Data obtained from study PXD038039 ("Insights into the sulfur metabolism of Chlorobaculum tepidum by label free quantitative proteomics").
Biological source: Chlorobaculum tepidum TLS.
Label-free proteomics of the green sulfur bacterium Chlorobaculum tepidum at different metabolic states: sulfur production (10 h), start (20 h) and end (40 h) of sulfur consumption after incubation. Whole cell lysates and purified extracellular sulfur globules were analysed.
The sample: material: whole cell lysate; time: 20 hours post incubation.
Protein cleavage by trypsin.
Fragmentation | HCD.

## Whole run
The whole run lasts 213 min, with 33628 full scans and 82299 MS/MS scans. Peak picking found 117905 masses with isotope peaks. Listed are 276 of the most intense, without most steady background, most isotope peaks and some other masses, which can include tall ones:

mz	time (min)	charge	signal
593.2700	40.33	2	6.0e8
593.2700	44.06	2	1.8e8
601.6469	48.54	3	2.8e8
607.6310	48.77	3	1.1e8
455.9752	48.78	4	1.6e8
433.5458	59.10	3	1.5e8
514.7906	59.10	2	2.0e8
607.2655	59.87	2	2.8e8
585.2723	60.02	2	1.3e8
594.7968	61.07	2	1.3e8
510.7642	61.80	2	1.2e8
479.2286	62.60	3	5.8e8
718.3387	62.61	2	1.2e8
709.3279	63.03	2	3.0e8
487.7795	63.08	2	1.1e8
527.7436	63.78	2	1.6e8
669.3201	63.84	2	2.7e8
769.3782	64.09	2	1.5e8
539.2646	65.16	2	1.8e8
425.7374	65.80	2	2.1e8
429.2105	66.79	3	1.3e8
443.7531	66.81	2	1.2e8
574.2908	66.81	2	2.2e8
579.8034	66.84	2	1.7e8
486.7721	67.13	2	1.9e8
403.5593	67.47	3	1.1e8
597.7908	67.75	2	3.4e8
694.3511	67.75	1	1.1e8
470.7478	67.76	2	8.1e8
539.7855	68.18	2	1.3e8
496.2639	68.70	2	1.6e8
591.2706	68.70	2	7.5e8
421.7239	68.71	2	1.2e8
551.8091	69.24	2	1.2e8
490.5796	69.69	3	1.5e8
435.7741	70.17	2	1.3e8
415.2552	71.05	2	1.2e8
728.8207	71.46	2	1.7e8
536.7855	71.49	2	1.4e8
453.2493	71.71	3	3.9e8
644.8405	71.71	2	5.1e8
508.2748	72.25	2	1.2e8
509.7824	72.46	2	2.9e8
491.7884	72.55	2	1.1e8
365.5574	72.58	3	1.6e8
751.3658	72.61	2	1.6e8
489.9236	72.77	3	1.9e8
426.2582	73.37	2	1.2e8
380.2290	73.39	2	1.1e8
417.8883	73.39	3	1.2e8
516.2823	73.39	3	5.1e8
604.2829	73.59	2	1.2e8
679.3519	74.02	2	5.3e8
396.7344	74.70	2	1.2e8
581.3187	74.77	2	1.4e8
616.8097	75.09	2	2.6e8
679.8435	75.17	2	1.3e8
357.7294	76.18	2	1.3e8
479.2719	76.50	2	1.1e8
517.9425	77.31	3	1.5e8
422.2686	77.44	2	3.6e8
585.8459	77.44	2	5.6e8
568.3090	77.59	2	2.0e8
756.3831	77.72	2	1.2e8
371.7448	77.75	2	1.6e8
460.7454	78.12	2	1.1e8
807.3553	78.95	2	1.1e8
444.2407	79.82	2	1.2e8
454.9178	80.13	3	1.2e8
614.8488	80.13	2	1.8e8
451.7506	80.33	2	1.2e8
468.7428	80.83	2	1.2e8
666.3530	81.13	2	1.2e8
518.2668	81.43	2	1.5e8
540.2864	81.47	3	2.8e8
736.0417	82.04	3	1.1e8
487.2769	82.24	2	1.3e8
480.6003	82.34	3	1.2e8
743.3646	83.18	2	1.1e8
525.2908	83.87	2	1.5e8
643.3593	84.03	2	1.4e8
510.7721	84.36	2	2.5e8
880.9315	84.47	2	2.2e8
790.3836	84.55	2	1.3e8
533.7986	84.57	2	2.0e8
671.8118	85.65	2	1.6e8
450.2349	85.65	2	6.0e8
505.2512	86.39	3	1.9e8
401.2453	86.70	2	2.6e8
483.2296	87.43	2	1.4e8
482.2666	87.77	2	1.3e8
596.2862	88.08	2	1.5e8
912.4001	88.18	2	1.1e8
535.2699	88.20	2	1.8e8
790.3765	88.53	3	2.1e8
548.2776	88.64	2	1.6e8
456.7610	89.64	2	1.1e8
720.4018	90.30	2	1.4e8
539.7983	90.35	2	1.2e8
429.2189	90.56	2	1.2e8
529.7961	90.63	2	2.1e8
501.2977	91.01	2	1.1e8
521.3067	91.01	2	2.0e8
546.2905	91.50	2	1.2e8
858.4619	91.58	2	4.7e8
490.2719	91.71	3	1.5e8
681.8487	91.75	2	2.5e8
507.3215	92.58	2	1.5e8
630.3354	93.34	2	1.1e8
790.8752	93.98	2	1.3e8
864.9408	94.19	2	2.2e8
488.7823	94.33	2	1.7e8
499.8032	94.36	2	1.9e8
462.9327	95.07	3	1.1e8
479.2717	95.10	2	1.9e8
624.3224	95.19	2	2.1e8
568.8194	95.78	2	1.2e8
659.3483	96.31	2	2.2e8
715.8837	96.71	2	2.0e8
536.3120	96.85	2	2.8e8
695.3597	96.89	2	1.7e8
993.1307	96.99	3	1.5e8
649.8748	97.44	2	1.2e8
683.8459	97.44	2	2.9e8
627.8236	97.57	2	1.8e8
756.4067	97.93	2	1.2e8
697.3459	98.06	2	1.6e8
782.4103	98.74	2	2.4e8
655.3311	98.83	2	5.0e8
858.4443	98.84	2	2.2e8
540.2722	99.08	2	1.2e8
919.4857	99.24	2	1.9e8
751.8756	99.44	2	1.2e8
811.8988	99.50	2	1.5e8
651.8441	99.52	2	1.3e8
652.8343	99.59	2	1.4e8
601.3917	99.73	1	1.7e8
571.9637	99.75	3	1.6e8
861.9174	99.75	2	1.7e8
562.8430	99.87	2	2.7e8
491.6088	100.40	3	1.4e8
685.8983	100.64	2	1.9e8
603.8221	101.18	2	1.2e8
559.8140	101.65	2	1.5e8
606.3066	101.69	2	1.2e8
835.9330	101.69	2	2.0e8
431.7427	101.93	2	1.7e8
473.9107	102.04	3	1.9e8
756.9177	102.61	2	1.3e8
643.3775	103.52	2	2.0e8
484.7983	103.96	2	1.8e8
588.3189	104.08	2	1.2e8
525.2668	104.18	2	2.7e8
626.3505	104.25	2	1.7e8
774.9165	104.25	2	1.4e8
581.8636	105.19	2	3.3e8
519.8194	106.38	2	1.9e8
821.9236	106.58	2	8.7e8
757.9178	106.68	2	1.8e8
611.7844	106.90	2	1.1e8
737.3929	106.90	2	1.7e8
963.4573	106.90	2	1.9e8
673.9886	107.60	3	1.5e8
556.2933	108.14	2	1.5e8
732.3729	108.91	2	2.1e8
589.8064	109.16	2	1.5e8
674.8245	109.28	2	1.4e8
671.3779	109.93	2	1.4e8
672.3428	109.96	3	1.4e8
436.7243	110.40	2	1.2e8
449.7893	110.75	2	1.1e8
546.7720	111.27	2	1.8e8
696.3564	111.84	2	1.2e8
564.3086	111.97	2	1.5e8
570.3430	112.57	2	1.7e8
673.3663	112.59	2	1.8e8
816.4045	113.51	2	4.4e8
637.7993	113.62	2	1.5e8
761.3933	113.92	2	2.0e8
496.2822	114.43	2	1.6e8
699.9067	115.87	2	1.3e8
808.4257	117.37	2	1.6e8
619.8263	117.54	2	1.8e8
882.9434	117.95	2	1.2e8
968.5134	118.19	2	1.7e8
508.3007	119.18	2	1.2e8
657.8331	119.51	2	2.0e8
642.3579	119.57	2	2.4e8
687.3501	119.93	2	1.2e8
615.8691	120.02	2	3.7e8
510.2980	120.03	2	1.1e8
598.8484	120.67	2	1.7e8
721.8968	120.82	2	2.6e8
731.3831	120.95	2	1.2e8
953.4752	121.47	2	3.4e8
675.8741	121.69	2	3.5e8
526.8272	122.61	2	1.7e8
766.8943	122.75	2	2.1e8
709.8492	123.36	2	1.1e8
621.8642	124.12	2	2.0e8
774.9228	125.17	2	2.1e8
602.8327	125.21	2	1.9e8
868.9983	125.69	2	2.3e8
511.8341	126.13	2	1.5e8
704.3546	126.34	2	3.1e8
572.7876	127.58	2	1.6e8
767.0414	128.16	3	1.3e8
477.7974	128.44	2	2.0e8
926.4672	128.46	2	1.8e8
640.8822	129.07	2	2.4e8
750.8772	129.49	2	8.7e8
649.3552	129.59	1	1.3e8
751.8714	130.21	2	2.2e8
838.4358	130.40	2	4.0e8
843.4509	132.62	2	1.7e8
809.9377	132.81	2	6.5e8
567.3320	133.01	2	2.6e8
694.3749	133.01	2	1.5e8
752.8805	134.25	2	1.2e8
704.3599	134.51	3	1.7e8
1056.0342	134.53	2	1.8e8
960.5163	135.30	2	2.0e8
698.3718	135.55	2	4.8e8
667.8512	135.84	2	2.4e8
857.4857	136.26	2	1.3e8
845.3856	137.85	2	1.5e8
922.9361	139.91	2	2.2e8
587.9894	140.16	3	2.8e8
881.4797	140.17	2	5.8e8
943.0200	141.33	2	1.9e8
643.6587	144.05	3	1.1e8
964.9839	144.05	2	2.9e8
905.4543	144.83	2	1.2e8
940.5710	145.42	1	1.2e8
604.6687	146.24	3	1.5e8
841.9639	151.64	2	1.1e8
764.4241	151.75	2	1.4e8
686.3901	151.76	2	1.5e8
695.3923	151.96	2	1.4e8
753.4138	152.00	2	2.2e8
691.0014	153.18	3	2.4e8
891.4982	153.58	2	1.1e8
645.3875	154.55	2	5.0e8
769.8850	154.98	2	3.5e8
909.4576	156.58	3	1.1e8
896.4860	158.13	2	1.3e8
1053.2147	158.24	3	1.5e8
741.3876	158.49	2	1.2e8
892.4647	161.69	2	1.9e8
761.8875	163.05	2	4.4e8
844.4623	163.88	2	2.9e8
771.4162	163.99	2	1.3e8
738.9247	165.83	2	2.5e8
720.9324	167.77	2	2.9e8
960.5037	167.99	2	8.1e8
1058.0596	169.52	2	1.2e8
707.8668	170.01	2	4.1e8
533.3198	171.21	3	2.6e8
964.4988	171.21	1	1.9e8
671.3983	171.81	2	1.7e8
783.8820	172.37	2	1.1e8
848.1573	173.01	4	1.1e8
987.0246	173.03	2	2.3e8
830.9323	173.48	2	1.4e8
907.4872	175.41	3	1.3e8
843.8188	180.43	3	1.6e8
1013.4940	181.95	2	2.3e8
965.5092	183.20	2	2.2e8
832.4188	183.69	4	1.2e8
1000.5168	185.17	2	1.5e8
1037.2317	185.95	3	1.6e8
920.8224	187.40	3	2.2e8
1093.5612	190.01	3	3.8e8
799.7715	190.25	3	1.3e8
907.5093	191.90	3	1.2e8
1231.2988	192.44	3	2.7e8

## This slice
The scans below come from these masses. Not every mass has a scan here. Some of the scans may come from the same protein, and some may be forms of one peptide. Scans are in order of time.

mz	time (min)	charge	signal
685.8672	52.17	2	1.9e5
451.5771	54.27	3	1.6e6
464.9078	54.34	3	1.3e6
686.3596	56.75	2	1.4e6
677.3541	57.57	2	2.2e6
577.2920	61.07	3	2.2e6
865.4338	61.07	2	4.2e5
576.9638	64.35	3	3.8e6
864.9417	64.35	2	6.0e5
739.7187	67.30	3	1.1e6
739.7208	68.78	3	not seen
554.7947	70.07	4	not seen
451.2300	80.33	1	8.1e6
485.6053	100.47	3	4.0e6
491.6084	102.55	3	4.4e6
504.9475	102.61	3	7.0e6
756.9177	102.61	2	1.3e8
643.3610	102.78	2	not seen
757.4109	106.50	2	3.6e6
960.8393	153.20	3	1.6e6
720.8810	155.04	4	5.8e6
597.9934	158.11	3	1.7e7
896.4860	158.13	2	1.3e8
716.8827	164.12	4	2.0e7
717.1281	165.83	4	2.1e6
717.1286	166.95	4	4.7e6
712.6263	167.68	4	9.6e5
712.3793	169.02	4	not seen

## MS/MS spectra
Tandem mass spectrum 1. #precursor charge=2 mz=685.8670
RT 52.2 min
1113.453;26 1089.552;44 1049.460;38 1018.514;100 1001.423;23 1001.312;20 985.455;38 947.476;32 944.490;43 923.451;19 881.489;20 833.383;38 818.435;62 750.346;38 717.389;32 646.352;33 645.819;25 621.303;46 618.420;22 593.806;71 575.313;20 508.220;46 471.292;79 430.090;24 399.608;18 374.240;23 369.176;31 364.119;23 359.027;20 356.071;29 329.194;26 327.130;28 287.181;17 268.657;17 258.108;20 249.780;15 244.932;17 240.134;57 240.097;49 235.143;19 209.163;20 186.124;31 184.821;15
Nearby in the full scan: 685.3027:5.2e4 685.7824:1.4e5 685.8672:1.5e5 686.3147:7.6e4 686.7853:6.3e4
Annotated peaks: 374.24 y4, 575.31 y6, 646.35 y7, 717.39 y8, 818.44 y9, 947.48 y10, 1018.51 y11, 1089.55 y12, 593.81 y13++, 240.13 int. APA, 369.18 int. PAAE
Match: IAPAAETAASNGAVK
Reliability: secure
Likely co-fragmented peptide: EQSEM[+15.9949]EIDM[+15.9949]AR (2+, m/z 685.78): 258.11 b2, 508.22 y4, 621.30 y5, 750.35 y6, 1113.45 y9

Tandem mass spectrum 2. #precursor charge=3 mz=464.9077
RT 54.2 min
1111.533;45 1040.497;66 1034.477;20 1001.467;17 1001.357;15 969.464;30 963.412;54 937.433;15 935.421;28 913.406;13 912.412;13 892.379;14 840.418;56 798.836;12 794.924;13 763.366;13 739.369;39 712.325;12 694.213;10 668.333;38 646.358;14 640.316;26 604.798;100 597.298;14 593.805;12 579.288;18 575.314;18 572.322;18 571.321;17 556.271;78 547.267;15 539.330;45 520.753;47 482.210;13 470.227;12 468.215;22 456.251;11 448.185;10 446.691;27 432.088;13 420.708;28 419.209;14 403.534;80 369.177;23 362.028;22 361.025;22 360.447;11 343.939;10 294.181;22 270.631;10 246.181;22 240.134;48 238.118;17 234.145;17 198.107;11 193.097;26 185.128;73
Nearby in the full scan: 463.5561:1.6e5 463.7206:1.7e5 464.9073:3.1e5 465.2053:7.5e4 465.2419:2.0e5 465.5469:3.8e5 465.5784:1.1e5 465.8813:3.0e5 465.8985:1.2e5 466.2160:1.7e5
Annotated peaks: none
Match: no confident match

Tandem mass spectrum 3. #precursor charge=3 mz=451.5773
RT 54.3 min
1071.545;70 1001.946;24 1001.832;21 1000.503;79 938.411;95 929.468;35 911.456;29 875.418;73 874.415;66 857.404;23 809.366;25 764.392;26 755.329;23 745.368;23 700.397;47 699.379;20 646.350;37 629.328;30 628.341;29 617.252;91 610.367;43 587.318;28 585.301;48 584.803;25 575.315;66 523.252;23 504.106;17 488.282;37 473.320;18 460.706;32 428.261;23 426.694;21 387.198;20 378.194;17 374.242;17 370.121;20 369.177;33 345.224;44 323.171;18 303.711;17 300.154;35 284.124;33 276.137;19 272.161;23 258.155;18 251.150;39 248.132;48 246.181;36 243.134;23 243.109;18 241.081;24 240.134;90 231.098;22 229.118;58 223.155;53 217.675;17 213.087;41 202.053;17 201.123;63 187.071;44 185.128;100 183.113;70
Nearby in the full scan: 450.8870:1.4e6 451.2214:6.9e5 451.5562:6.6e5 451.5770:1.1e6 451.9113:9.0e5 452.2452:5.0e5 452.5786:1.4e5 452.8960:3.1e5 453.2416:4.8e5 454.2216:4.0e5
Relative to scan 1, the neutral mass is about 18.01 Da lighter. Shared peaks include scan 1's y4, y6 and y7. Shifted by that mass, divided by the ion's charge: scan 1's y10 to 929.47, y11 to 1000.50, y12 to 1071.55, y13++ to 584.80.
Annotated peaks: 246.18 y2, 374.24 y4, 488.28 y5, 575.32 y6, 646.35 y7, 929.47 y10, 1000.50 y11, 1071.55 y12, 584.80 y13++, 185.13 b2, 628.34 y7-H2O, 629.33 y7-NH3, 699.38 y8-H2O, 911.46 y10-H2O, 240.13 int. APA, 243.11 int. NGA, 284.12 int. AET[-18.0106], 369.18 int. PAAE, 523.25 int. PAAET[-18.0106]A
Match: IAPAAET[-18.0106]AASNGAVK
Reliability: uncertain
Other possibilities: IAPAAE[-18.0106]TAASNGAVK - outside chance
These differ only in where the modification sits.

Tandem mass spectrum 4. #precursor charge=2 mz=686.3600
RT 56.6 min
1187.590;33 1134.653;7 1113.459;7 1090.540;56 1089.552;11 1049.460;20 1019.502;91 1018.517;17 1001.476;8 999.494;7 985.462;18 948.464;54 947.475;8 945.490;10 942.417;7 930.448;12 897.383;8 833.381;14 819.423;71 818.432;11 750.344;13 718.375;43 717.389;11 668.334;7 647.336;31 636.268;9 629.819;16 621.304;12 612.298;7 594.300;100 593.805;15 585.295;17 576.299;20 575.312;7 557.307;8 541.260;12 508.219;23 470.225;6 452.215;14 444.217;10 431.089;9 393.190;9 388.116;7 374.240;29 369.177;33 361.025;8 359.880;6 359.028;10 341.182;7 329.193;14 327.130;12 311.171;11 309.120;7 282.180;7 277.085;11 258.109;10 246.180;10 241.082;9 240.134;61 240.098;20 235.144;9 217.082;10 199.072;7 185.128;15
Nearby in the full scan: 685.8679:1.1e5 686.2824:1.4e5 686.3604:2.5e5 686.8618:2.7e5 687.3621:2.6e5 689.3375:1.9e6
Against scan 1, the neutral mass is about 0.99 Da heavier. Shared peaks include scan 1's y4. Moved by the same mass: scan 1's y6 to 576.30, y7 to 647.34, y8 to 718.38, y9 to 819.42, y10 to 948.46.
Annotated peaks: 246.18 y2, 374.24 y4, 576.30 y6, 647.34 y7, 718.38 y8, 819.42 y9, 948.46 y10, 1019.50 y11, 1090.54 y12, 1187.59 y13, 594.30 y13++, 629.82 y14++, 185.13 b2, 282.18 b3, 930.45 y10-H2O, 585.30 y13-H2O++, 621.30 y14-NH3++, 240.13 int. APA, 311.17 int. APAA, 369.18 int. PAAE, 470.23 int. PAAET, 541.26 int. PAAETA
Match: IAPAAETAASN[+0.9840]GAVK
Reliability: probable

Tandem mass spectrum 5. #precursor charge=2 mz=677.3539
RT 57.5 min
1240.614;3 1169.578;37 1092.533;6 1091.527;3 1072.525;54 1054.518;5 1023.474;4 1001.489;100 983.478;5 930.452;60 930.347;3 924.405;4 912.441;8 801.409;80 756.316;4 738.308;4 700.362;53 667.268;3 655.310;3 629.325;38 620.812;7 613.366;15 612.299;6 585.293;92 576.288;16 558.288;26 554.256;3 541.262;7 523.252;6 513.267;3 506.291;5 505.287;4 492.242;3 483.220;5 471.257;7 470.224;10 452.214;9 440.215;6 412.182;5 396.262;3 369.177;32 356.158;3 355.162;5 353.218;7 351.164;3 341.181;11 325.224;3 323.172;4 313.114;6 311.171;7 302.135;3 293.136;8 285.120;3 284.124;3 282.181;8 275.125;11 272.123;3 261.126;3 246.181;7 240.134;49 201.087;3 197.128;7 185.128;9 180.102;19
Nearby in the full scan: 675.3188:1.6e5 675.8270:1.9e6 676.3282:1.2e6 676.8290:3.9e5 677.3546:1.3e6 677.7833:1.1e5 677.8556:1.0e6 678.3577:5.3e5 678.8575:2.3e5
Compared with scan 1, the neutral mass is about 17.03 Da lighter. Moved by the same mass: scan 1's y6 to 558.29, y7 to 629.33, y8 to 700.36, y9 to 801.41, y10 to 930.45.
Annotated peaks: 246.18 y2, 471.26 y5, 558.29 y6, 629.33 y7, 700.36 y8, 801.41 y9, 930.45 y10, 1001.49 y11, 1072.53 y12, 1169.58 y13, 585.29 y13++, 1240.61 y14, 620.81 y14++, 185.13 b2, 282.18 b3, 353.22 b4, 541.26 y6-NH3, 612.30 y7-NH3, 912.44 y10-H2O, 983.48 y11-H2O, 492.24 y11-H2O++, 1054.52 y12-H2O, 576.29 y13-H2O++, 325.22 a4, 201.09 int. AE, 240.13 int. APA, 272.12 int. AAE, 284.12 int. AET-H2O, 302.14 int. AET, 311.17 int. APAA, 313.11 int. ASN[-17.0265]G, 369.18 int. PAAE, 470.22 int. PAAET
Match: IAPAAETAASN[-17.0265]GAVK
Reliability: favoured

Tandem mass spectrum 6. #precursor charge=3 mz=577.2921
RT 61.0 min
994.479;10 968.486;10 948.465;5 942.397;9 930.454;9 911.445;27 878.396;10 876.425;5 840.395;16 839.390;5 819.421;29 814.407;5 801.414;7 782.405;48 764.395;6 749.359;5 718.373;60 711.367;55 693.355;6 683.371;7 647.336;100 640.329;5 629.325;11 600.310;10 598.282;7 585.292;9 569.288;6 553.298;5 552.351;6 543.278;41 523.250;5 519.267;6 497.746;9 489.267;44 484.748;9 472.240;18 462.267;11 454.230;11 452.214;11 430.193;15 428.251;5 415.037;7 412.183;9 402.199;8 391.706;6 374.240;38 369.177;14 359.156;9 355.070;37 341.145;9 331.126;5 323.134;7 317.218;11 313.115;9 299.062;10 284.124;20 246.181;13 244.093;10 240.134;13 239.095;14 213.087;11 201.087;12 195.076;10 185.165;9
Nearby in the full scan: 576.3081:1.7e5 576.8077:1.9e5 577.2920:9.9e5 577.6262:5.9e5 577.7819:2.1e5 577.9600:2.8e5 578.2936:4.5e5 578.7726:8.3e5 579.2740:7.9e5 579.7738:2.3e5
Relative to scan 4, the neutral mass is about 358.15 Da heavier. Shared peaks include scan 4's y2, y4, y7, y8, y9 and y10. Moved by the same mass: that scan's b2 to 543.28 (b5 here), b3 to 640.33 (b6 here).
Annotated peaks: 246.18 y2, 317.22 y3, 374.24 y4, 489.27 y5, 647.34 y7, 718.37 y8, 819.42 y9, 948.47 y10, 359.16 b3, 472.24 b4, 543.28 b5, 640.33 b6, 711.37 b7, 782.41 b8, 391.71 b8++, 911.45 b9, 629.33 y7-H2O, 801.41 y9-H2O, 930.45 y10-H2O, 585.29 y13-H2O++, 341.15 b3-H2O, 454.23 b4-H2O, 693.36 b7-H2O, 764.40 b8-H2O, 994.48 b10-H2O, 497.75 b10-H2O++, 683.37 a7, 201.09 int. AE, 240.13 int. APA, 244.09 int. N[+0.9840]GA, 331.13 int. ASN[+0.9840]G, 369.18 int. PAAE, 428.25 int. DKIA
Match: DDKIAPAAETAASN[+0.9840]GAVK
Reliability: secure

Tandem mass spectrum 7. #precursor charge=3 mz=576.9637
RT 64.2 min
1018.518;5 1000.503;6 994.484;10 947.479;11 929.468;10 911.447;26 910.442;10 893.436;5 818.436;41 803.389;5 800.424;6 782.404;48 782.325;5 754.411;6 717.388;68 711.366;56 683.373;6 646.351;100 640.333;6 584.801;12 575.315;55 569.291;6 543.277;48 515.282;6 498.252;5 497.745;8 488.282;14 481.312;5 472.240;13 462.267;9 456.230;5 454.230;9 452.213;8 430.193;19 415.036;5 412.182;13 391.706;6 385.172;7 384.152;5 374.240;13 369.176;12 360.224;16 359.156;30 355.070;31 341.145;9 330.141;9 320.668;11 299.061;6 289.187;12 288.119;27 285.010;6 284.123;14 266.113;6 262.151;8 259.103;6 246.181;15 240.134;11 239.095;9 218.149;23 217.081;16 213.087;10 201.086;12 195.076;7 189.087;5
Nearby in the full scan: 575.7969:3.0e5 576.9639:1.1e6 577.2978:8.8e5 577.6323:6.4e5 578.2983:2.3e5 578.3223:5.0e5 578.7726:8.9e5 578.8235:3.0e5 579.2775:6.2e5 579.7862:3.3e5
Against scan 6, this peptide measures about 0.99 Da lighter. Recurring here: that scan's b5, b6, b7, b8, b8++, b9, y2 and y4. Moved by the same mass: that scan's y5 to 488.28, y7 to 646.35, y8 to 717.39, y9 to 818.44, y10 to 947.48.
Annotated peaks: 246.18 y2, 374.24 y4, 488.28 y5, 575.32 y6, 646.35 y7, 717.39 y8, 818.44 y9, 947.48 y10, 1018.52 y11, 359.16 b3, 472.24 b4, 543.28 b5, 640.33 b6, 320.67 b6++, 711.37 b7, 782.40 b8, 391.71 b8++, 911.45 b9, 456.23 b9++, 800.42 y9-H2O, 929.47 y10-H2O, 1000.50 y11-H2O, 584.80 y13-H2O++, 341.15 b3-H2O, 454.23 b4-H2O, 893.44 b9-H2O, 994.48 b10-H2O, 497.75 b10-H2O++, 515.28 a5, 683.37 a7, 754.41 a8, 201.09 int. AE, 240.13 int. APA, 259.10 int. SNG, 330.14 int. ASNG, 369.18 int. PAAE
Match: DDKIAPAAETAASNGAVK
Reliability: secure

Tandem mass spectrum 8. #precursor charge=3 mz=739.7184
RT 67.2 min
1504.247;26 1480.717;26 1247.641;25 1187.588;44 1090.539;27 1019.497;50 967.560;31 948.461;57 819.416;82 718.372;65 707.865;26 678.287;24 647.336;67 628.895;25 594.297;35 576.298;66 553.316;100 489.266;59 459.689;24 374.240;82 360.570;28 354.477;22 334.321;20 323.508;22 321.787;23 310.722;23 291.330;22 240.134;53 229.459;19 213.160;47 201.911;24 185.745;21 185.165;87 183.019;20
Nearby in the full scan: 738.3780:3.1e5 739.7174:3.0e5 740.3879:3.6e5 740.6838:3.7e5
Compared with scan 6, this peptide measures about 487.28 Da heavier. Shared peaks include that scan's y4, y5, y7, y8, y9 and y10.
Annotated peaks: 374.24 y4, 489.27 y5, 576.30 y6, 647.34 y7, 718.37 y8, 819.42 y9, 948.46 y10, 1019.50 y11, 1090.54 y12, 1187.59 y13, 594.30 y13++, 213.16 b2, 185.17 a2, 240.13 int. APA
Match: LVM[+15.9949]KDDKIAPAAETAASN[+0.9840]GAVK
Reliability: secure

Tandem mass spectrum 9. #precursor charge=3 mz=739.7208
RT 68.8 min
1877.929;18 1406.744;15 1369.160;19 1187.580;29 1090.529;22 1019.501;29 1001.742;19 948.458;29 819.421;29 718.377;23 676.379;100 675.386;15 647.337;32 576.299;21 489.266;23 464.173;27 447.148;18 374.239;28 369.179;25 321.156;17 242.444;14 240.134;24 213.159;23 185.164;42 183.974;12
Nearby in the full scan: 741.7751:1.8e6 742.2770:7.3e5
The same precursor as scan 8, but 2 min later. The peaks in common include scan 8's y6, y7, y8, y9, y10, y11, y12 and y13.
Annotated peaks: 374.24 y4, 489.27 y5, 576.30 y6, 647.34 y7, 718.38 y8, 819.42 y9, 948.46 y10, 1019.50 y11, 1090.53 y12, 1187.58 y13, 213.16 b2, 185.16 a2, 240.13 int. APA, 369.18 int. PAAE
Match: LVM[+15.9949]KDDKIAPAAETAASN[+0.9840]GAVK
Reliability: secure

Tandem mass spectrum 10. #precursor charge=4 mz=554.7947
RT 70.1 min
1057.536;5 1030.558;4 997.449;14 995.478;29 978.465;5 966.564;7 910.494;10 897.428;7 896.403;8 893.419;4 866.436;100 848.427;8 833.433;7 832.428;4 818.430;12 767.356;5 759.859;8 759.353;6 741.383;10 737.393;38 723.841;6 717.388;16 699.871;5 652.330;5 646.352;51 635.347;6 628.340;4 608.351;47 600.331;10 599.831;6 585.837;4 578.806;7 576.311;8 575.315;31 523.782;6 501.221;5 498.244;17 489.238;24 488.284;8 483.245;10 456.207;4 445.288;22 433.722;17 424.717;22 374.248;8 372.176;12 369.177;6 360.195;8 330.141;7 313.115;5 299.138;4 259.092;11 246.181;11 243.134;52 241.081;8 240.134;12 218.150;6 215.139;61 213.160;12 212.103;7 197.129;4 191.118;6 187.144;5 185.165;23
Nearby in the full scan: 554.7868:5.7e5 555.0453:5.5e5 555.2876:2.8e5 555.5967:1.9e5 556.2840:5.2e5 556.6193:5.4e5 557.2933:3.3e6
Against scan 8, the neutral mass is about 0.98 Da lighter. Shared peaks include scan 8's b2. Shifted by that mass: scan 8's y6 to 575.32, y7 to 646.35, y8 to 717.39, y9 to 818.43.
Annotated peaks: 246.18 y2, 575.32 y6, 646.35 y7, 717.39 y8, 818.43 y9, 213.16 b2, 360.20 b3, 488.28 b4, 1030.56 b9, 599.83 b11++, 635.35 b12++, 699.87 b13++, 628.34 y7-H2O, 966.56 b9-CH4SO, 741.38 b14-H2O++, 185.17 a2, 240.13 int. APA, 330.14 int. ASNG, 369.18 int. PAAE
Match: LVM[+15.9949]KDDKIAPAAETAASNGAVK
Reliability: secure
Likely co-fragmented peptide: ITEDFGSVDK (2+, m/z 555.77): 215.14 b2, 652.33 y6, 767.36 y7, 896.40 y8, 997.45 y9

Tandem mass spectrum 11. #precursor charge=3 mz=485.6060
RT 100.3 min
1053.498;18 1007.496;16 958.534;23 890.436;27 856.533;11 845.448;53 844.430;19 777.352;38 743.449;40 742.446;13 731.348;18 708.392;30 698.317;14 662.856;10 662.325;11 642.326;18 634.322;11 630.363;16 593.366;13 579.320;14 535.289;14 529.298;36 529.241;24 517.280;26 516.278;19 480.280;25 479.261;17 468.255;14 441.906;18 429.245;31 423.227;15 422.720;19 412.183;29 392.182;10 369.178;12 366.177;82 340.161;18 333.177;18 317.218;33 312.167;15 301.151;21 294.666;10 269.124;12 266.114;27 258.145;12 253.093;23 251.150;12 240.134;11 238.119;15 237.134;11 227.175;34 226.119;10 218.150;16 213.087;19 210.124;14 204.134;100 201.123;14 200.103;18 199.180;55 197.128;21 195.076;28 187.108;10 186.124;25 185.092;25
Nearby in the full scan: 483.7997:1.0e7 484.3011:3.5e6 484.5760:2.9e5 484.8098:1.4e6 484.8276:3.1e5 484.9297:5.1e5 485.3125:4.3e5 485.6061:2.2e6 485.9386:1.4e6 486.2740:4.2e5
Annotated peaks: 204.13 y2, 317.22 y3, 480.28 y4, 593.37 y5, 708.39 y6, 845.45 y7, 423.23 y7++, 958.53 y8, 579.32 y10++, 197.13 b2, 186.12 y2-H2O, 187.11 y2-NH3, 535.29 y9-NH3++, 479.26 b5-H2O, 844.43 b8-H2O, 422.72 b8-H2O++, 301.15 int. TAQ, 366.18 int. IHD, 392.18 int. DIY, 529.24 int. HDIY
Match: LT[-18.0106]TAQIHDIYLGK
Reliability: favoured
Other possibilities: LTT[-18.0106]AQIHDIYLGK - outside chance
These differ only in where the modification sits.

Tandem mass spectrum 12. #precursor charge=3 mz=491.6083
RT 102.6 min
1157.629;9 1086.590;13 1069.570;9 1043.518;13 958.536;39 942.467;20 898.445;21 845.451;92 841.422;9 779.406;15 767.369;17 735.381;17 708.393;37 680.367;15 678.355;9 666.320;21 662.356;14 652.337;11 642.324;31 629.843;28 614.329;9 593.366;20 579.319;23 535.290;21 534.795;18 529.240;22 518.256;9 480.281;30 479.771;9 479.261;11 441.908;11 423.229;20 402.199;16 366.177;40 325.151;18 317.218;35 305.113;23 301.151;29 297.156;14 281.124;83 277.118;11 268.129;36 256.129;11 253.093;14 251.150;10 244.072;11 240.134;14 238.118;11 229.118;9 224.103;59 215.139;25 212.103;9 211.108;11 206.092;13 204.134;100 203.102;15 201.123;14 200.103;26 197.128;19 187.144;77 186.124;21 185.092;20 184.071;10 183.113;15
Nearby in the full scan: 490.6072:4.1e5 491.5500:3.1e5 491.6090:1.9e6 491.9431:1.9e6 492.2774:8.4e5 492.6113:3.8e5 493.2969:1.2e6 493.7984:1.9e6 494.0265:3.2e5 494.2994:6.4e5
Annotated peaks: 204.13 y2, 317.22 y3, 480.28 y4, 593.37 y5, 708.39 y6, 845.45 y7, 423.23 y7++, 958.54 y8, 479.77 y8++, 1086.59 y9, 1157.63 y10, 579.32 y10++, 629.84 y11++, 680.37 y12++, 215.14 b2, 186.12 y2-H2O, 1069.57 y9-NH3, 534.80 y9-H2O++, 535.29 y9-NH3++, 197.13 b2-H2O, 187.14 a2, 185.09 int. TT-H2O, 200.10 int. AQ, 201.12 int. DI-CO, 203.10 int. TT, 229.12 int. DI, 251.15 int. IH, 253.09 int. HD, 301.15 int. TAQ, 366.18 int. IHD, 402.20 int. TTAQ, 479.26 int. IHDI, 529.24 int. HDIY
Match: LTTAQIHDIYLGK
Reliability: secure

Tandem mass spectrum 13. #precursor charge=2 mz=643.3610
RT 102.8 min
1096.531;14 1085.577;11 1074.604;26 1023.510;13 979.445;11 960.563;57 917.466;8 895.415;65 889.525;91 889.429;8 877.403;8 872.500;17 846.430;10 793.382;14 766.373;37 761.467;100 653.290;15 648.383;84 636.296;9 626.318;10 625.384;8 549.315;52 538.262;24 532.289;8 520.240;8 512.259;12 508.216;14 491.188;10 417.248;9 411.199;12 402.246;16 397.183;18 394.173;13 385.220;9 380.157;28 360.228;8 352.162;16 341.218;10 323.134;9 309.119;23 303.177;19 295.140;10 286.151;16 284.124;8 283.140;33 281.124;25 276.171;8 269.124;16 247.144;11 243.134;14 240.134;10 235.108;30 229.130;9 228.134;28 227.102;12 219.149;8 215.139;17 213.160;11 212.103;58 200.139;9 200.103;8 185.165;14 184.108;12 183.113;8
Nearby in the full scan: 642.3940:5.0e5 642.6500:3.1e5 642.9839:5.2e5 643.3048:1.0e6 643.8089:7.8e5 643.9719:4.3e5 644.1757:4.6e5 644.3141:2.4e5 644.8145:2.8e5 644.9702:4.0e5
Annotated peaks: 303.18 y2, 402.25 y3, 549.32 y4, 648.38 y5, 761.47 y6, 889.53 y7, 960.56 y8, 1074.60 y9, 212.10 b3, 397.18 b5, 286.15 y2-NH3, 385.22 y3-NH3, 532.29 y4-NH3, 872.50 y7-NH3, 309.12 b4-NH3, 380.16 b5-NH3, 508.22 b6-NH3, 184.11 a3, 185.17 int. IV-CO, 200.10 int. AQ, 200.14 int. VQ-CO, 213.16 int. IV, 219.15 int. VF-CO, 228.13 int. VQ, 247.14 int. VF, 269.12 int. GPN, 283.14 int. PNA, 341.22 int. QIV, 360.23 int. IVF, 411.20 int. PNAQ
Match: GGPNAQIVFVQR
Reliability: probable

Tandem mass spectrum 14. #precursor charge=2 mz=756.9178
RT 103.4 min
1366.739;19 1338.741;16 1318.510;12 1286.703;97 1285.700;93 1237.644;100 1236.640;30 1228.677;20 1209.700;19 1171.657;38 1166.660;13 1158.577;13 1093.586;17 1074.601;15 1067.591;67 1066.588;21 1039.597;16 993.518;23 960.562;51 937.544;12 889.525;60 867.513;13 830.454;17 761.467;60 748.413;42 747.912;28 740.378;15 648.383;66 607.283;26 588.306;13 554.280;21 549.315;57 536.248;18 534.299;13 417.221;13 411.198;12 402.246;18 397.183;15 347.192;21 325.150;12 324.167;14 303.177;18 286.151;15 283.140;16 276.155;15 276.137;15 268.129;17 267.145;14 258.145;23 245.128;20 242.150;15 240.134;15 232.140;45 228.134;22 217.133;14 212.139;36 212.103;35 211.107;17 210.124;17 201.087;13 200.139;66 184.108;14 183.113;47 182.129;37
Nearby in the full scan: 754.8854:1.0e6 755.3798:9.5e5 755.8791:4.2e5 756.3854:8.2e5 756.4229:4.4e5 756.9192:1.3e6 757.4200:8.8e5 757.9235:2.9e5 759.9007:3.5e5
Against scan 13, this peptide measures about 227.11 Da heavier. The peaks in common include that scan's y2, y3, y4, y5, y6, y7, y8 and y9.
Annotated peaks: 303.18 y2, 402.25 y3, 549.32 y4, 648.38 y5, 761.47 y6, 889.53 y7, 960.56 y8, 1074.60 y9, 1171.66 y10, 1228.68 y11, 1285.70 y12, 228.13 b2, 286.15 y2-NH3, 210.12 b2-H2O, 211.11 b2-NH3, 267.15 b3-H2O, 268.13 b3-NH3, 324.17 b4-H2O, 325.15 b4-NH3, 536.25 b6-NH3, 607.28 b7-NH3, 1093.59 b11-H2O, 200.14 a2, 747.91 precursor-H2O++, 184.11 int. PN-CO, 212.10 int. PN, 242.15 int. QI, 283.14 int. PNA, 411.20 int. PNAQ, 748.41 precursor-H2O++ 13C, 1286.70 y12 13C
Match: QVGGPNAQIVFVQR
Reliability: secure

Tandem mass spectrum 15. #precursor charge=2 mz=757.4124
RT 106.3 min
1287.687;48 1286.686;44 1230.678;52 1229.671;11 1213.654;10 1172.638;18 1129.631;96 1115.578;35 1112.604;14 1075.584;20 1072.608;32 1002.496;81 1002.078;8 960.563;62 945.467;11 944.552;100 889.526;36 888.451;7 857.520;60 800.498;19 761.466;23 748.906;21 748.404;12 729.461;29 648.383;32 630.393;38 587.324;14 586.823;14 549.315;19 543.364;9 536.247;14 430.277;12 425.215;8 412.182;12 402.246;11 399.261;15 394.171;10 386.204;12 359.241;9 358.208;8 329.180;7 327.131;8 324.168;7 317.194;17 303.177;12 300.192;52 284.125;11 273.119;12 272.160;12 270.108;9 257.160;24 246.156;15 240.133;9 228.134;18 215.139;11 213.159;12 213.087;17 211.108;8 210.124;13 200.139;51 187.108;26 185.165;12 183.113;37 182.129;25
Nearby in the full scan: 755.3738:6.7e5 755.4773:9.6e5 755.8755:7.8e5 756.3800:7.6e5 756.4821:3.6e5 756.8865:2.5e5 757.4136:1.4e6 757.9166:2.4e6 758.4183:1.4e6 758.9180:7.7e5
Relative to scan 14, this peptide measures about 0.99 Da heavier. Recurring here: that scan's b2, y2, y3, y4, y5, y6, y7 and y8. Moved by the same mass: that scan's y9 to 1075.58, y10 to 1172.64, y11 to 1229.67, y12 to 1286.69.
Annotated peaks: 303.18 y2, 402.25 y3, 549.32 y4, 648.38 y5, 761.47 y6, 889.53 y7, 960.56 y8, 1075.58 y9, 1172.64 y10, 586.82 y10++, 1229.67 y11, 1286.69 y12, 228.13 b2, 210.12 b2-H2O, 211.11 b2-NH3, 324.17 b4-H2O, 536.25 b6-H2O, 200.14 a2, 257.16 a3, 748.40 precursor-H2O++, 270.11 int. GPN[+0.9840], 284.13 int. PN[+0.9840]A, 327.13 int. GGPN[+0.9840], 412.18 int. PN[+0.9840]AQ, 587.32 y10++ 13C, 748.91 precursor-H2O++ 13C, 1287.69 y12 13C
Match: QVGGPN[+0.9840]AQIVFVQR
Reliability: secure

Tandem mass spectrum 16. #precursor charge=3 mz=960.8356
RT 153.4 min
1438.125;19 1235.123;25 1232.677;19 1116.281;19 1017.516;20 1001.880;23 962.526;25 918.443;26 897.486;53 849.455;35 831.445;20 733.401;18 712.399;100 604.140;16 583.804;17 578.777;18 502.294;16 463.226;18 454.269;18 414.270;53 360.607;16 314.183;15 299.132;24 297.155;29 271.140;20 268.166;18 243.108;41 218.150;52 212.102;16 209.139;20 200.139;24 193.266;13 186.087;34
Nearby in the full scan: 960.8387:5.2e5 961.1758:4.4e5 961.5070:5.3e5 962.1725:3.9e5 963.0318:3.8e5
Annotated peaks: 218.15 y2, 414.27 y4, 712.40 y7, 849.46 y8, 733.40 y14++, 186.09 b2, 243.11 b3, 918.44 b9, 1017.52 b10, 200.14 y2-H2O, 831.45 y8-H2O, 212.10 int. NP, 268.17 int. PVA, 271.14 int. NGV, 299.13 int. PSN
Match: ANGVNPVEHVVALDGLSM[+15.9949]IVHPSNPVAK
Reliability: probable

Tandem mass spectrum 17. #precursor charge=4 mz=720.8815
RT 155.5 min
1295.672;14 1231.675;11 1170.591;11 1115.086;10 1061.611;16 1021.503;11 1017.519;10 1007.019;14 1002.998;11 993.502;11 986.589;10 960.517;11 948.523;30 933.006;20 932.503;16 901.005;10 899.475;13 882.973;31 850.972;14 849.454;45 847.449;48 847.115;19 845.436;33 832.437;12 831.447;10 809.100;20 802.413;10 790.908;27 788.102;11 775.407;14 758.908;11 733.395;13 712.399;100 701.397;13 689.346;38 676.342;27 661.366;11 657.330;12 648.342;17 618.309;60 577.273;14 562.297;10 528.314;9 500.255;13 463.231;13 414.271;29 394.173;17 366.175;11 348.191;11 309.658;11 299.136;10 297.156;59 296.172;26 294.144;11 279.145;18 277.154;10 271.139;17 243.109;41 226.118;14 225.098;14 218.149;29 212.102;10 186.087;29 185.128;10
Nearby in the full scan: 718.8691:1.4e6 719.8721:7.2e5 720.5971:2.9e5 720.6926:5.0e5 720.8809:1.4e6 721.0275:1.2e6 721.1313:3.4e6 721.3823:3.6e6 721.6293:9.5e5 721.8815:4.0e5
Same neutral mass as scan 16, at another charge, but 2 min later. The peaks in common include scan 16's b2, b3, b10, y2, y4, y7, y8 and y14++.
Annotated peaks: 218.15 y2, 414.27 y4, 528.31 y5, 712.40 y7, 849.45 y8, 948.52 y9, 1061.61 y10, 1295.67 y12, 648.34 y12++, 733.40 y14++, 790.91 y15++, 847.45 y16++, 882.97 y17++, 932.50 y18++, 1115.09 y21++, 809.10 y23+++, 847.12 y24+++, 186.09 b2, 243.11 b3, 1017.52 b10, 348.19 y7-NH3++, 831.45 y8-H2O, 832.44 y8-NH3, 1231.68 y12-CH4SO, 701.40 y14-CH4SO++, 758.91 y15-CH4SO++, 850.97 y17-CH4SO++, 225.10 b3-H2O, 500.26 b10-H2O++, 1170.59 b12-NH3, 185.13 int. AL, 212.10 int. NP, 271.14 int. NGV, 299.14 int. PSN, 366.18 int. VEH, 463.23 int. PVEH, 562.30 int. PVEHV, 661.37 int. PVEHVV, 933.01 y18++ 13C
Match: ANGVNPVEHVVALDGLSM[+15.9949]IVHPSNPVAK
Reliability: secure

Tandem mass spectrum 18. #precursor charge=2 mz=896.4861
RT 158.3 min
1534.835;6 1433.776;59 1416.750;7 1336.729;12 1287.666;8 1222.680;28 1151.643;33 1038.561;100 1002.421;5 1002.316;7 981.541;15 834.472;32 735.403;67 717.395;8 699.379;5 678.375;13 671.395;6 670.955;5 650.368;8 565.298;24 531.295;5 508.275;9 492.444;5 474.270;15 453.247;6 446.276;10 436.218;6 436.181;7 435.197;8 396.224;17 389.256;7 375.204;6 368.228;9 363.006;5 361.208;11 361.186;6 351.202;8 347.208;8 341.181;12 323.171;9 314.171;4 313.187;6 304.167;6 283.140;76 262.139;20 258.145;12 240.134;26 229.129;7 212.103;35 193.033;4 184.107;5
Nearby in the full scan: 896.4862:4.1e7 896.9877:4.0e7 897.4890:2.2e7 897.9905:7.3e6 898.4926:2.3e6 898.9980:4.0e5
Annotated peaks: 262.14 y2, 361.21 y3, 508.28 y4, 565.30 y5, 735.40 y7, 834.47 y8, 981.54 y9, 1038.56 y10, 1151.64 y11, 1222.68 y12, 1336.73 y13, 1433.78 y14, 717.40 y14++, 1534.84 y15, 258.15 b3, 1416.75 y14-NH3, 240.13 b3-H2O, 341.18 b4-H2O, 184.11 int. PN-CO, 212.10 int. PN, 283.14 int. PNA, 304.17 int. GFV, 361.19 int. GFVG, 375.20 int. GLGF, 396.22 int. PNAI, 453.25 int. PNAIG
Match: VASTPNAIGFVGLGFVDK
Reliability: secure

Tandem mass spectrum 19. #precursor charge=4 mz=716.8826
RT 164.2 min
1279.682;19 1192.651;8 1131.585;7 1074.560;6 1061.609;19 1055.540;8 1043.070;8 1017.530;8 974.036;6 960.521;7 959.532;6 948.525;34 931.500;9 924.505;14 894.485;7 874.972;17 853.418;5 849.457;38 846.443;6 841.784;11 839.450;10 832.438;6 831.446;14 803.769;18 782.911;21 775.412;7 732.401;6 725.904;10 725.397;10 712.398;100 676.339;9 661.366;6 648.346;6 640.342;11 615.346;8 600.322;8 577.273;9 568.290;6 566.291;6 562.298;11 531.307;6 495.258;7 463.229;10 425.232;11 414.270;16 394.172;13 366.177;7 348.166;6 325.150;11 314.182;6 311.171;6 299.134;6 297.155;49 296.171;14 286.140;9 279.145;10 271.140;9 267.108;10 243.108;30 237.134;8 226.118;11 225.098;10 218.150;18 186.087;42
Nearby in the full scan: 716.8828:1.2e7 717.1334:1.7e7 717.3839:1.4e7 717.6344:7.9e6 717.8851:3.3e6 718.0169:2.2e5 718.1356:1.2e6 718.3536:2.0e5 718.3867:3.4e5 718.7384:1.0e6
Compared with scan 16, this peptide measures about 15.98 Da lighter. The peaks in common include scan 16's b2, b3, y2, y4, y7 and y8. Shifted by that mass, divided by the ion's charge: scan 16's y14++ to 725.40.
Annotated peaks: 218.15 y2, 414.27 y4, 615.35 y6, 712.40 y7, 849.46 y8, 425.23 y8++, 948.53 y9, 1061.61 y10, 531.31 y10++, 1192.65 y11, 1279.68 y12, 640.34 y12++, 725.40 y14++, 782.91 y15++, 839.45 y16++, 874.97 y17++, 924.51 y18++, 974.04 y19++, 803.77 y23+++, 841.78 y24+++, 186.09 b2, 243.11 b3, 831.45 y8-H2O, 931.50 y9-NH3, 225.10 b3-H2O, 325.15 b4-NH3, 237.13 int. HV, 267.11 int. EH, 271.14 int. NGV, 286.14 int. LDG, 299.13 int. PSN, 311.17 int. VNP, 348.17 int. VEH-H2O, 366.18 int. VEH, 463.23 int. PVEH, 495.26 int. PSNPV, 562.30 int. PVEHV, 566.29 int. PSNPVA, 661.37 int. PVEHVV, 725.90 y14++ 13C
Match: ANGVNPVEHVVALDGLSMIVHPSNPVAK
Reliability: secure

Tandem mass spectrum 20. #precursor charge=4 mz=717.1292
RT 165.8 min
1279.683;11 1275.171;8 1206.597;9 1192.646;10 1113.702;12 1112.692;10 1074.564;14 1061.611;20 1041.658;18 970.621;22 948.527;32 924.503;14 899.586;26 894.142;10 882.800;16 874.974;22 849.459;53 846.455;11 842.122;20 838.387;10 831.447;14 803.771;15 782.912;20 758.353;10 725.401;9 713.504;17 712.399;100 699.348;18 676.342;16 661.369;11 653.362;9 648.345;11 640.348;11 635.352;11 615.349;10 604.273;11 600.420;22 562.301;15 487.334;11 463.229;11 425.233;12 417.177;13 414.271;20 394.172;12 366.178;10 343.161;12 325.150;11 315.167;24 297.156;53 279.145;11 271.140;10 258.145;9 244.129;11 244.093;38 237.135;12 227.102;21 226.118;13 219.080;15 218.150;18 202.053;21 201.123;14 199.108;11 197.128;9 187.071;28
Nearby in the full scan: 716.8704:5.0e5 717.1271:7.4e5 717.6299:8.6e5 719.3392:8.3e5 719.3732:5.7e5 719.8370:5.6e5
Relative to scan 19, the neutral mass is about 0.99 Da heavier. Shared peaks include scan 19's y11, y12, y12++, y14++, y15++, y17++, y18++ and y23+++. Moved by the same mass: that scan's b2 to 187.07, b3 to 244.09.
Annotated peaks: 218.15 y2, 414.27 y4, 615.35 y6, 712.40 y7, 849.46 y8, 425.23 y8++, 948.53 y9, 1061.61 y10, 1192.65 y11, 1279.68 y12, 640.35 y12++, 725.40 y14++, 782.91 y15++, 874.97 y17++, 924.50 y18++, 803.77 y23+++, 187.07 b2, 244.09 b3, 343.16 b4, 201.12 y2-NH3, 831.45 y8-H2O, 325.15 b4-H2O, 315.17 a4, 197.13 int. PV, 219.08 int. SM, 237.14 int. HV, 258.15 int. GLS, 271.14 int. GVN, 366.18 int. VEH, 463.23 int. PVEH, 562.30 int. PVEHV, 661.37 int. PVEHVV
Match: AN[+0.9840]GVNPVEHVVALDGLSMIVHPSNPVAK
Reliability: probable

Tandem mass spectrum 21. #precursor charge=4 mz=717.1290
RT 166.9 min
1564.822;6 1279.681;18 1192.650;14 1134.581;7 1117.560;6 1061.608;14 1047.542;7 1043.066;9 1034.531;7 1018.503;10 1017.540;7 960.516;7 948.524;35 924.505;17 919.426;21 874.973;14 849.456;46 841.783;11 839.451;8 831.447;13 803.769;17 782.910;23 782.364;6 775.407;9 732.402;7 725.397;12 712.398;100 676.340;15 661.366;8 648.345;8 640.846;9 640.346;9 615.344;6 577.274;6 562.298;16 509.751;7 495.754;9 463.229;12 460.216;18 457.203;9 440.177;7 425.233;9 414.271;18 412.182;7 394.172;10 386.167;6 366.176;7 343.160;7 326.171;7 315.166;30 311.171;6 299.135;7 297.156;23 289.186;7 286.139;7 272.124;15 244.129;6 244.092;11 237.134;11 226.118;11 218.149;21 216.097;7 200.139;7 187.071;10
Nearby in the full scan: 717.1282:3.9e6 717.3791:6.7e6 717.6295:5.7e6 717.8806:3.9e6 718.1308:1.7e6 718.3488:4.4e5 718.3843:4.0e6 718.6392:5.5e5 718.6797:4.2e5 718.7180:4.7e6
Same precursor as scan 20. Shared peaks include that scan's y11, y12, y12++, y14++, y15++, y17++, y18++ and y23+++.
Annotated peaks: 218.15 y2, 414.27 y4, 615.34 y6, 712.40 y7, 849.46 y8, 425.23 y8++, 948.52 y9, 1061.61 y10, 1192.65 y11, 1279.68 y12, 640.35 y12++, 725.40 y14++, 1564.82 y15, 782.91 y15++, 839.45 y16++, 874.97 y17++, 924.51 y18++, 803.77 y23+++, 841.78 y24+++, 187.07 b2, 244.09 b3, 343.16 b4, 457.20 b5, 782.36 b8, 919.43 b9, 460.22 b9++, 1018.50 b10, 509.75 b10++, 1117.56 b11, 200.14 y2-H2O, 831.45 y8-H2O, 440.18 b5-NH3, 216.10 a3, 315.17 a4, 237.13 int. HV, 272.12 int. N[+0.9840]GV, 286.14 int. LDG, 299.14 int. PSN, 311.17 int. VNP, 326.17 int. PVE, 366.18 int. VEH, 386.17 int. N[+0.9840]GVN, 463.23 int. PVEH, 562.30 int. PVEHV, 661.37 int. PVEHVV, 640.85 y12++ 13C
Match: AN[+0.9840]GVNPVEHVVALDGLSMIVHPSNPVAK
Reliability: secure

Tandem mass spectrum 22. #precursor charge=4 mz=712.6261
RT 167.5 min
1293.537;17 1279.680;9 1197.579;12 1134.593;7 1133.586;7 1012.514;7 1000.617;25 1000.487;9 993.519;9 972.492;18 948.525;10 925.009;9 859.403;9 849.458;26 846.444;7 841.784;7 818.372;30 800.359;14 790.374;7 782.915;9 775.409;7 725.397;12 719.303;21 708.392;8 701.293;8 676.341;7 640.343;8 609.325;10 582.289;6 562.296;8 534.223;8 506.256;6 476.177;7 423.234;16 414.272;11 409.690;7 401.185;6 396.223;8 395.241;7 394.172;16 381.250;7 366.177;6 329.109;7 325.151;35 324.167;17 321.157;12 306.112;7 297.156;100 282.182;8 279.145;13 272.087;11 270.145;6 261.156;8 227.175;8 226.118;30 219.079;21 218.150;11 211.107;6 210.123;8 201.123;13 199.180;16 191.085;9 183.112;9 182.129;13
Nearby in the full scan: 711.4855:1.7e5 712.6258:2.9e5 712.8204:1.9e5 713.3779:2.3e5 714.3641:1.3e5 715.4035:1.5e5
Annotated peaks: 218.15 y2, 414.27 y4, 849.46 y8, 948.53 y9, 1279.68 y12, 640.34 y12++, 725.40 y14++, 782.92 y15++, 841.78 y24+++, 325.15 b4, 1000.49 b10, 201.12 y2-NH3, 297.16 a4, 972.49 a10
Match: AN[-17.0265]GVNPVEHVVALDGLSMIVHPSNPVAK
Reliability: outside chance
Other possibilities: ANGVN[-17.0265]PVEHVVALDGLSMIVHPSNPVAK - outside chance
These differ only in where the modification sits.

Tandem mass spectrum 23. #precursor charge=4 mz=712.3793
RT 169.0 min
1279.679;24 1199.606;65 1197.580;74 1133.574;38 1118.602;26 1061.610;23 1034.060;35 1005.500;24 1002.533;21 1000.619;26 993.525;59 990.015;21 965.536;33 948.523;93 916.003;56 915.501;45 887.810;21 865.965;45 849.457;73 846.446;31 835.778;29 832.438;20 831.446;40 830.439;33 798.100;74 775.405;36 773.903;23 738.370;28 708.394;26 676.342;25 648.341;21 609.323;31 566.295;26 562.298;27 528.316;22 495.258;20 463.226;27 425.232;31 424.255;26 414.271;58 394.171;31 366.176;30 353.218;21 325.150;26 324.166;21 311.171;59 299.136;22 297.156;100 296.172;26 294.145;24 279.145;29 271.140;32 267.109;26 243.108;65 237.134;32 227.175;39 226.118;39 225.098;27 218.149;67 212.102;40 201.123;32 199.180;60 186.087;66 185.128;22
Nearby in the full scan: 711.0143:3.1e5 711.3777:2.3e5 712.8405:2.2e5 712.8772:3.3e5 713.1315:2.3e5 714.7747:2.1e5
Against scan 19, this peptide measures about 18.01 Da lighter. The peaks in common include that scan's b3, y2, y4, y8, y8++, y9, y10 and y12. Shifted by that mass, divided by the ion's charge: that scan's y15++ to 773.90, y16++ to 830.44, y17++ to 865.97, y18++ to 915.50, y24+++ to 835.78.
Annotated peaks: 218.15 y2, 414.27 y4, 528.32 y5, 849.46 y8, 425.23 y8++, 948.52 y9, 1061.61 y10, 1279.68 y12, 773.90 y15++, 830.44 y16++, 865.97 y17++, 915.50 y18++, 835.78 y24+++, 887.81 y26+++, 186.09 b2, 243.11 b3, 201.12 y2-NH3, 831.45 y8-H2O, 225.10 b3-H2O, 324.17 b4-H2O, 325.15 b4-NH3, 775.41 b16-H2O++, 271.14 int. NGV, 299.14 int. PSN, 311.17 int. VNP, 366.18 int. VEH, 463.23 int. PVEH, 495.26 int. PSNPV, 562.30 int. PVEHV, 566.30 int. PSNPVA, 916.00 y18++ 13C
Match: ANGVNPVEHVVALD[-18.0106]GLSMIVHPSNPVAK
Reliability: favoured

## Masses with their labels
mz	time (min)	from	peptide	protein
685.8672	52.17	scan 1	IAPAAETAASNGAVK	Phosphate-binding protein (Q8KDZ9)
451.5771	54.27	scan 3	IAPAAET[-18.0106]AASNGAVK (site uncertain)	Phosphate-binding protein (Q8KDZ9)
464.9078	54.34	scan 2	not assigned	-
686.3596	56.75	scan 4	IAPAAETAASN[+0.9840]GAVK	Phosphate-binding protein (Q8KDZ9)
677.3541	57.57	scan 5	IAPAAETAASN[-17.0265]GAVK (uncertain)	Phosphate-binding protein (Q8KDZ9), if the peptide is right
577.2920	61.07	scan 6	DDKIAPAAETAASN[+0.9840]GAVK	Phosphate-binding protein (Q8KDZ9)
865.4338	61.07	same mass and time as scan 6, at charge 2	DDKIAPAAETAASN[+0.9840]GAVK	Phosphate-binding protein (Q8KDZ9)
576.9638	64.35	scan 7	DDKIAPAAETAASNGAVK	Phosphate-binding protein (Q8KDZ9)
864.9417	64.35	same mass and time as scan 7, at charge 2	DDKIAPAAETAASNGAVK	Phosphate-binding protein (Q8KDZ9)
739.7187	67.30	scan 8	LVM[+15.9949]KDDKIAPAAETAASN[+0.9840]GAVK	Phosphate-binding protein (Q8KDZ9)
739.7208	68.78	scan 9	LVM[+15.9949]KDDKIAPAAETAASN[+0.9840]GAVK	Phosphate-binding protein (Q8KDZ9)
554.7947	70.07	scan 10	LVM[+15.9949]KDDKIAPAAETAASNGAVK	Phosphate-binding protein (Q8KDZ9)
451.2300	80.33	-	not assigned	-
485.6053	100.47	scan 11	LT[-18.0106]TAQIHDIYLGK (site uncertain)	Phosphate-binding protein (Q8KDZ9)
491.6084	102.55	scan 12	LTTAQIHDIYLGK	Phosphate-binding protein (Q8KDZ9)
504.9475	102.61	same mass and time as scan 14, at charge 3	QVGGPNAQIVFVQR	Phosphate-binding protein (Q8KDZ9)
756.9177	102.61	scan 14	QVGGPNAQIVFVQR	Phosphate-binding protein (Q8KDZ9)
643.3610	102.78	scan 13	GGPNAQIVFVQR	Phosphate-binding protein (Q8KDZ9)
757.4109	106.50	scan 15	QVGGPN[+0.9840]AQIVFVQR	Phosphate-binding protein (Q8KDZ9)
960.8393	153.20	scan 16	ANGVNPVEHVVALDGLSM[+15.9949]IVHPSNPVAK	Phosphate-binding protein (Q8KDZ9)
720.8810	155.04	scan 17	ANGVNPVEHVVALDGLSM[+15.9949]IVHPSNPVAK	Phosphate-binding protein (Q8KDZ9)
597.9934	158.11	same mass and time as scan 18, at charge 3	VASTPNAIGFVGLGFVDK	Phosphate-binding protein (Q8KDZ9)
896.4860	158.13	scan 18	VASTPNAIGFVGLGFVDK	Phosphate-binding protein (Q8KDZ9)
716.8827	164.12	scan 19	ANGVNPVEHVVALDGLSMIVHPSNPVAK	Phosphate-binding protein (Q8KDZ9)
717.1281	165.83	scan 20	AN[+0.9840]GVNPVEHVVALDGLSMIVHPSNPVAK	Phosphate-binding protein (Q8KDZ9)
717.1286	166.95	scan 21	AN[+0.9840]GVNPVEHVVALDGLSMIVHPSNPVAK	Phosphate-binding protein (Q8KDZ9)
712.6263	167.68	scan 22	AN[-17.0265]GVNPVEHVVALDGLSMIVHPSNPVAK (only a guess)	Phosphate-binding protein (Q8KDZ9), if the peptide is right
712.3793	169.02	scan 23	ANGVNPVEHVVALD[-18.0106]GLSMIVHPSNPVAK (uncertain)	Phosphate-binding protein (Q8KDZ9), if the peptide is right

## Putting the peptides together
- Scans 1, 3, 4, 6, 7, 8, 9, 10, 11, 12, 13, 14, 15, 16, 17, 18, 19, 20 and 21: 8 peptides of Phosphate-binding protein (CT0895, Q8KDZ9). These scans cover residues 93-133, 139-152, 165-186 and 189-206 of its 270 residues. Scans 5, 22 and 23 may belong here too.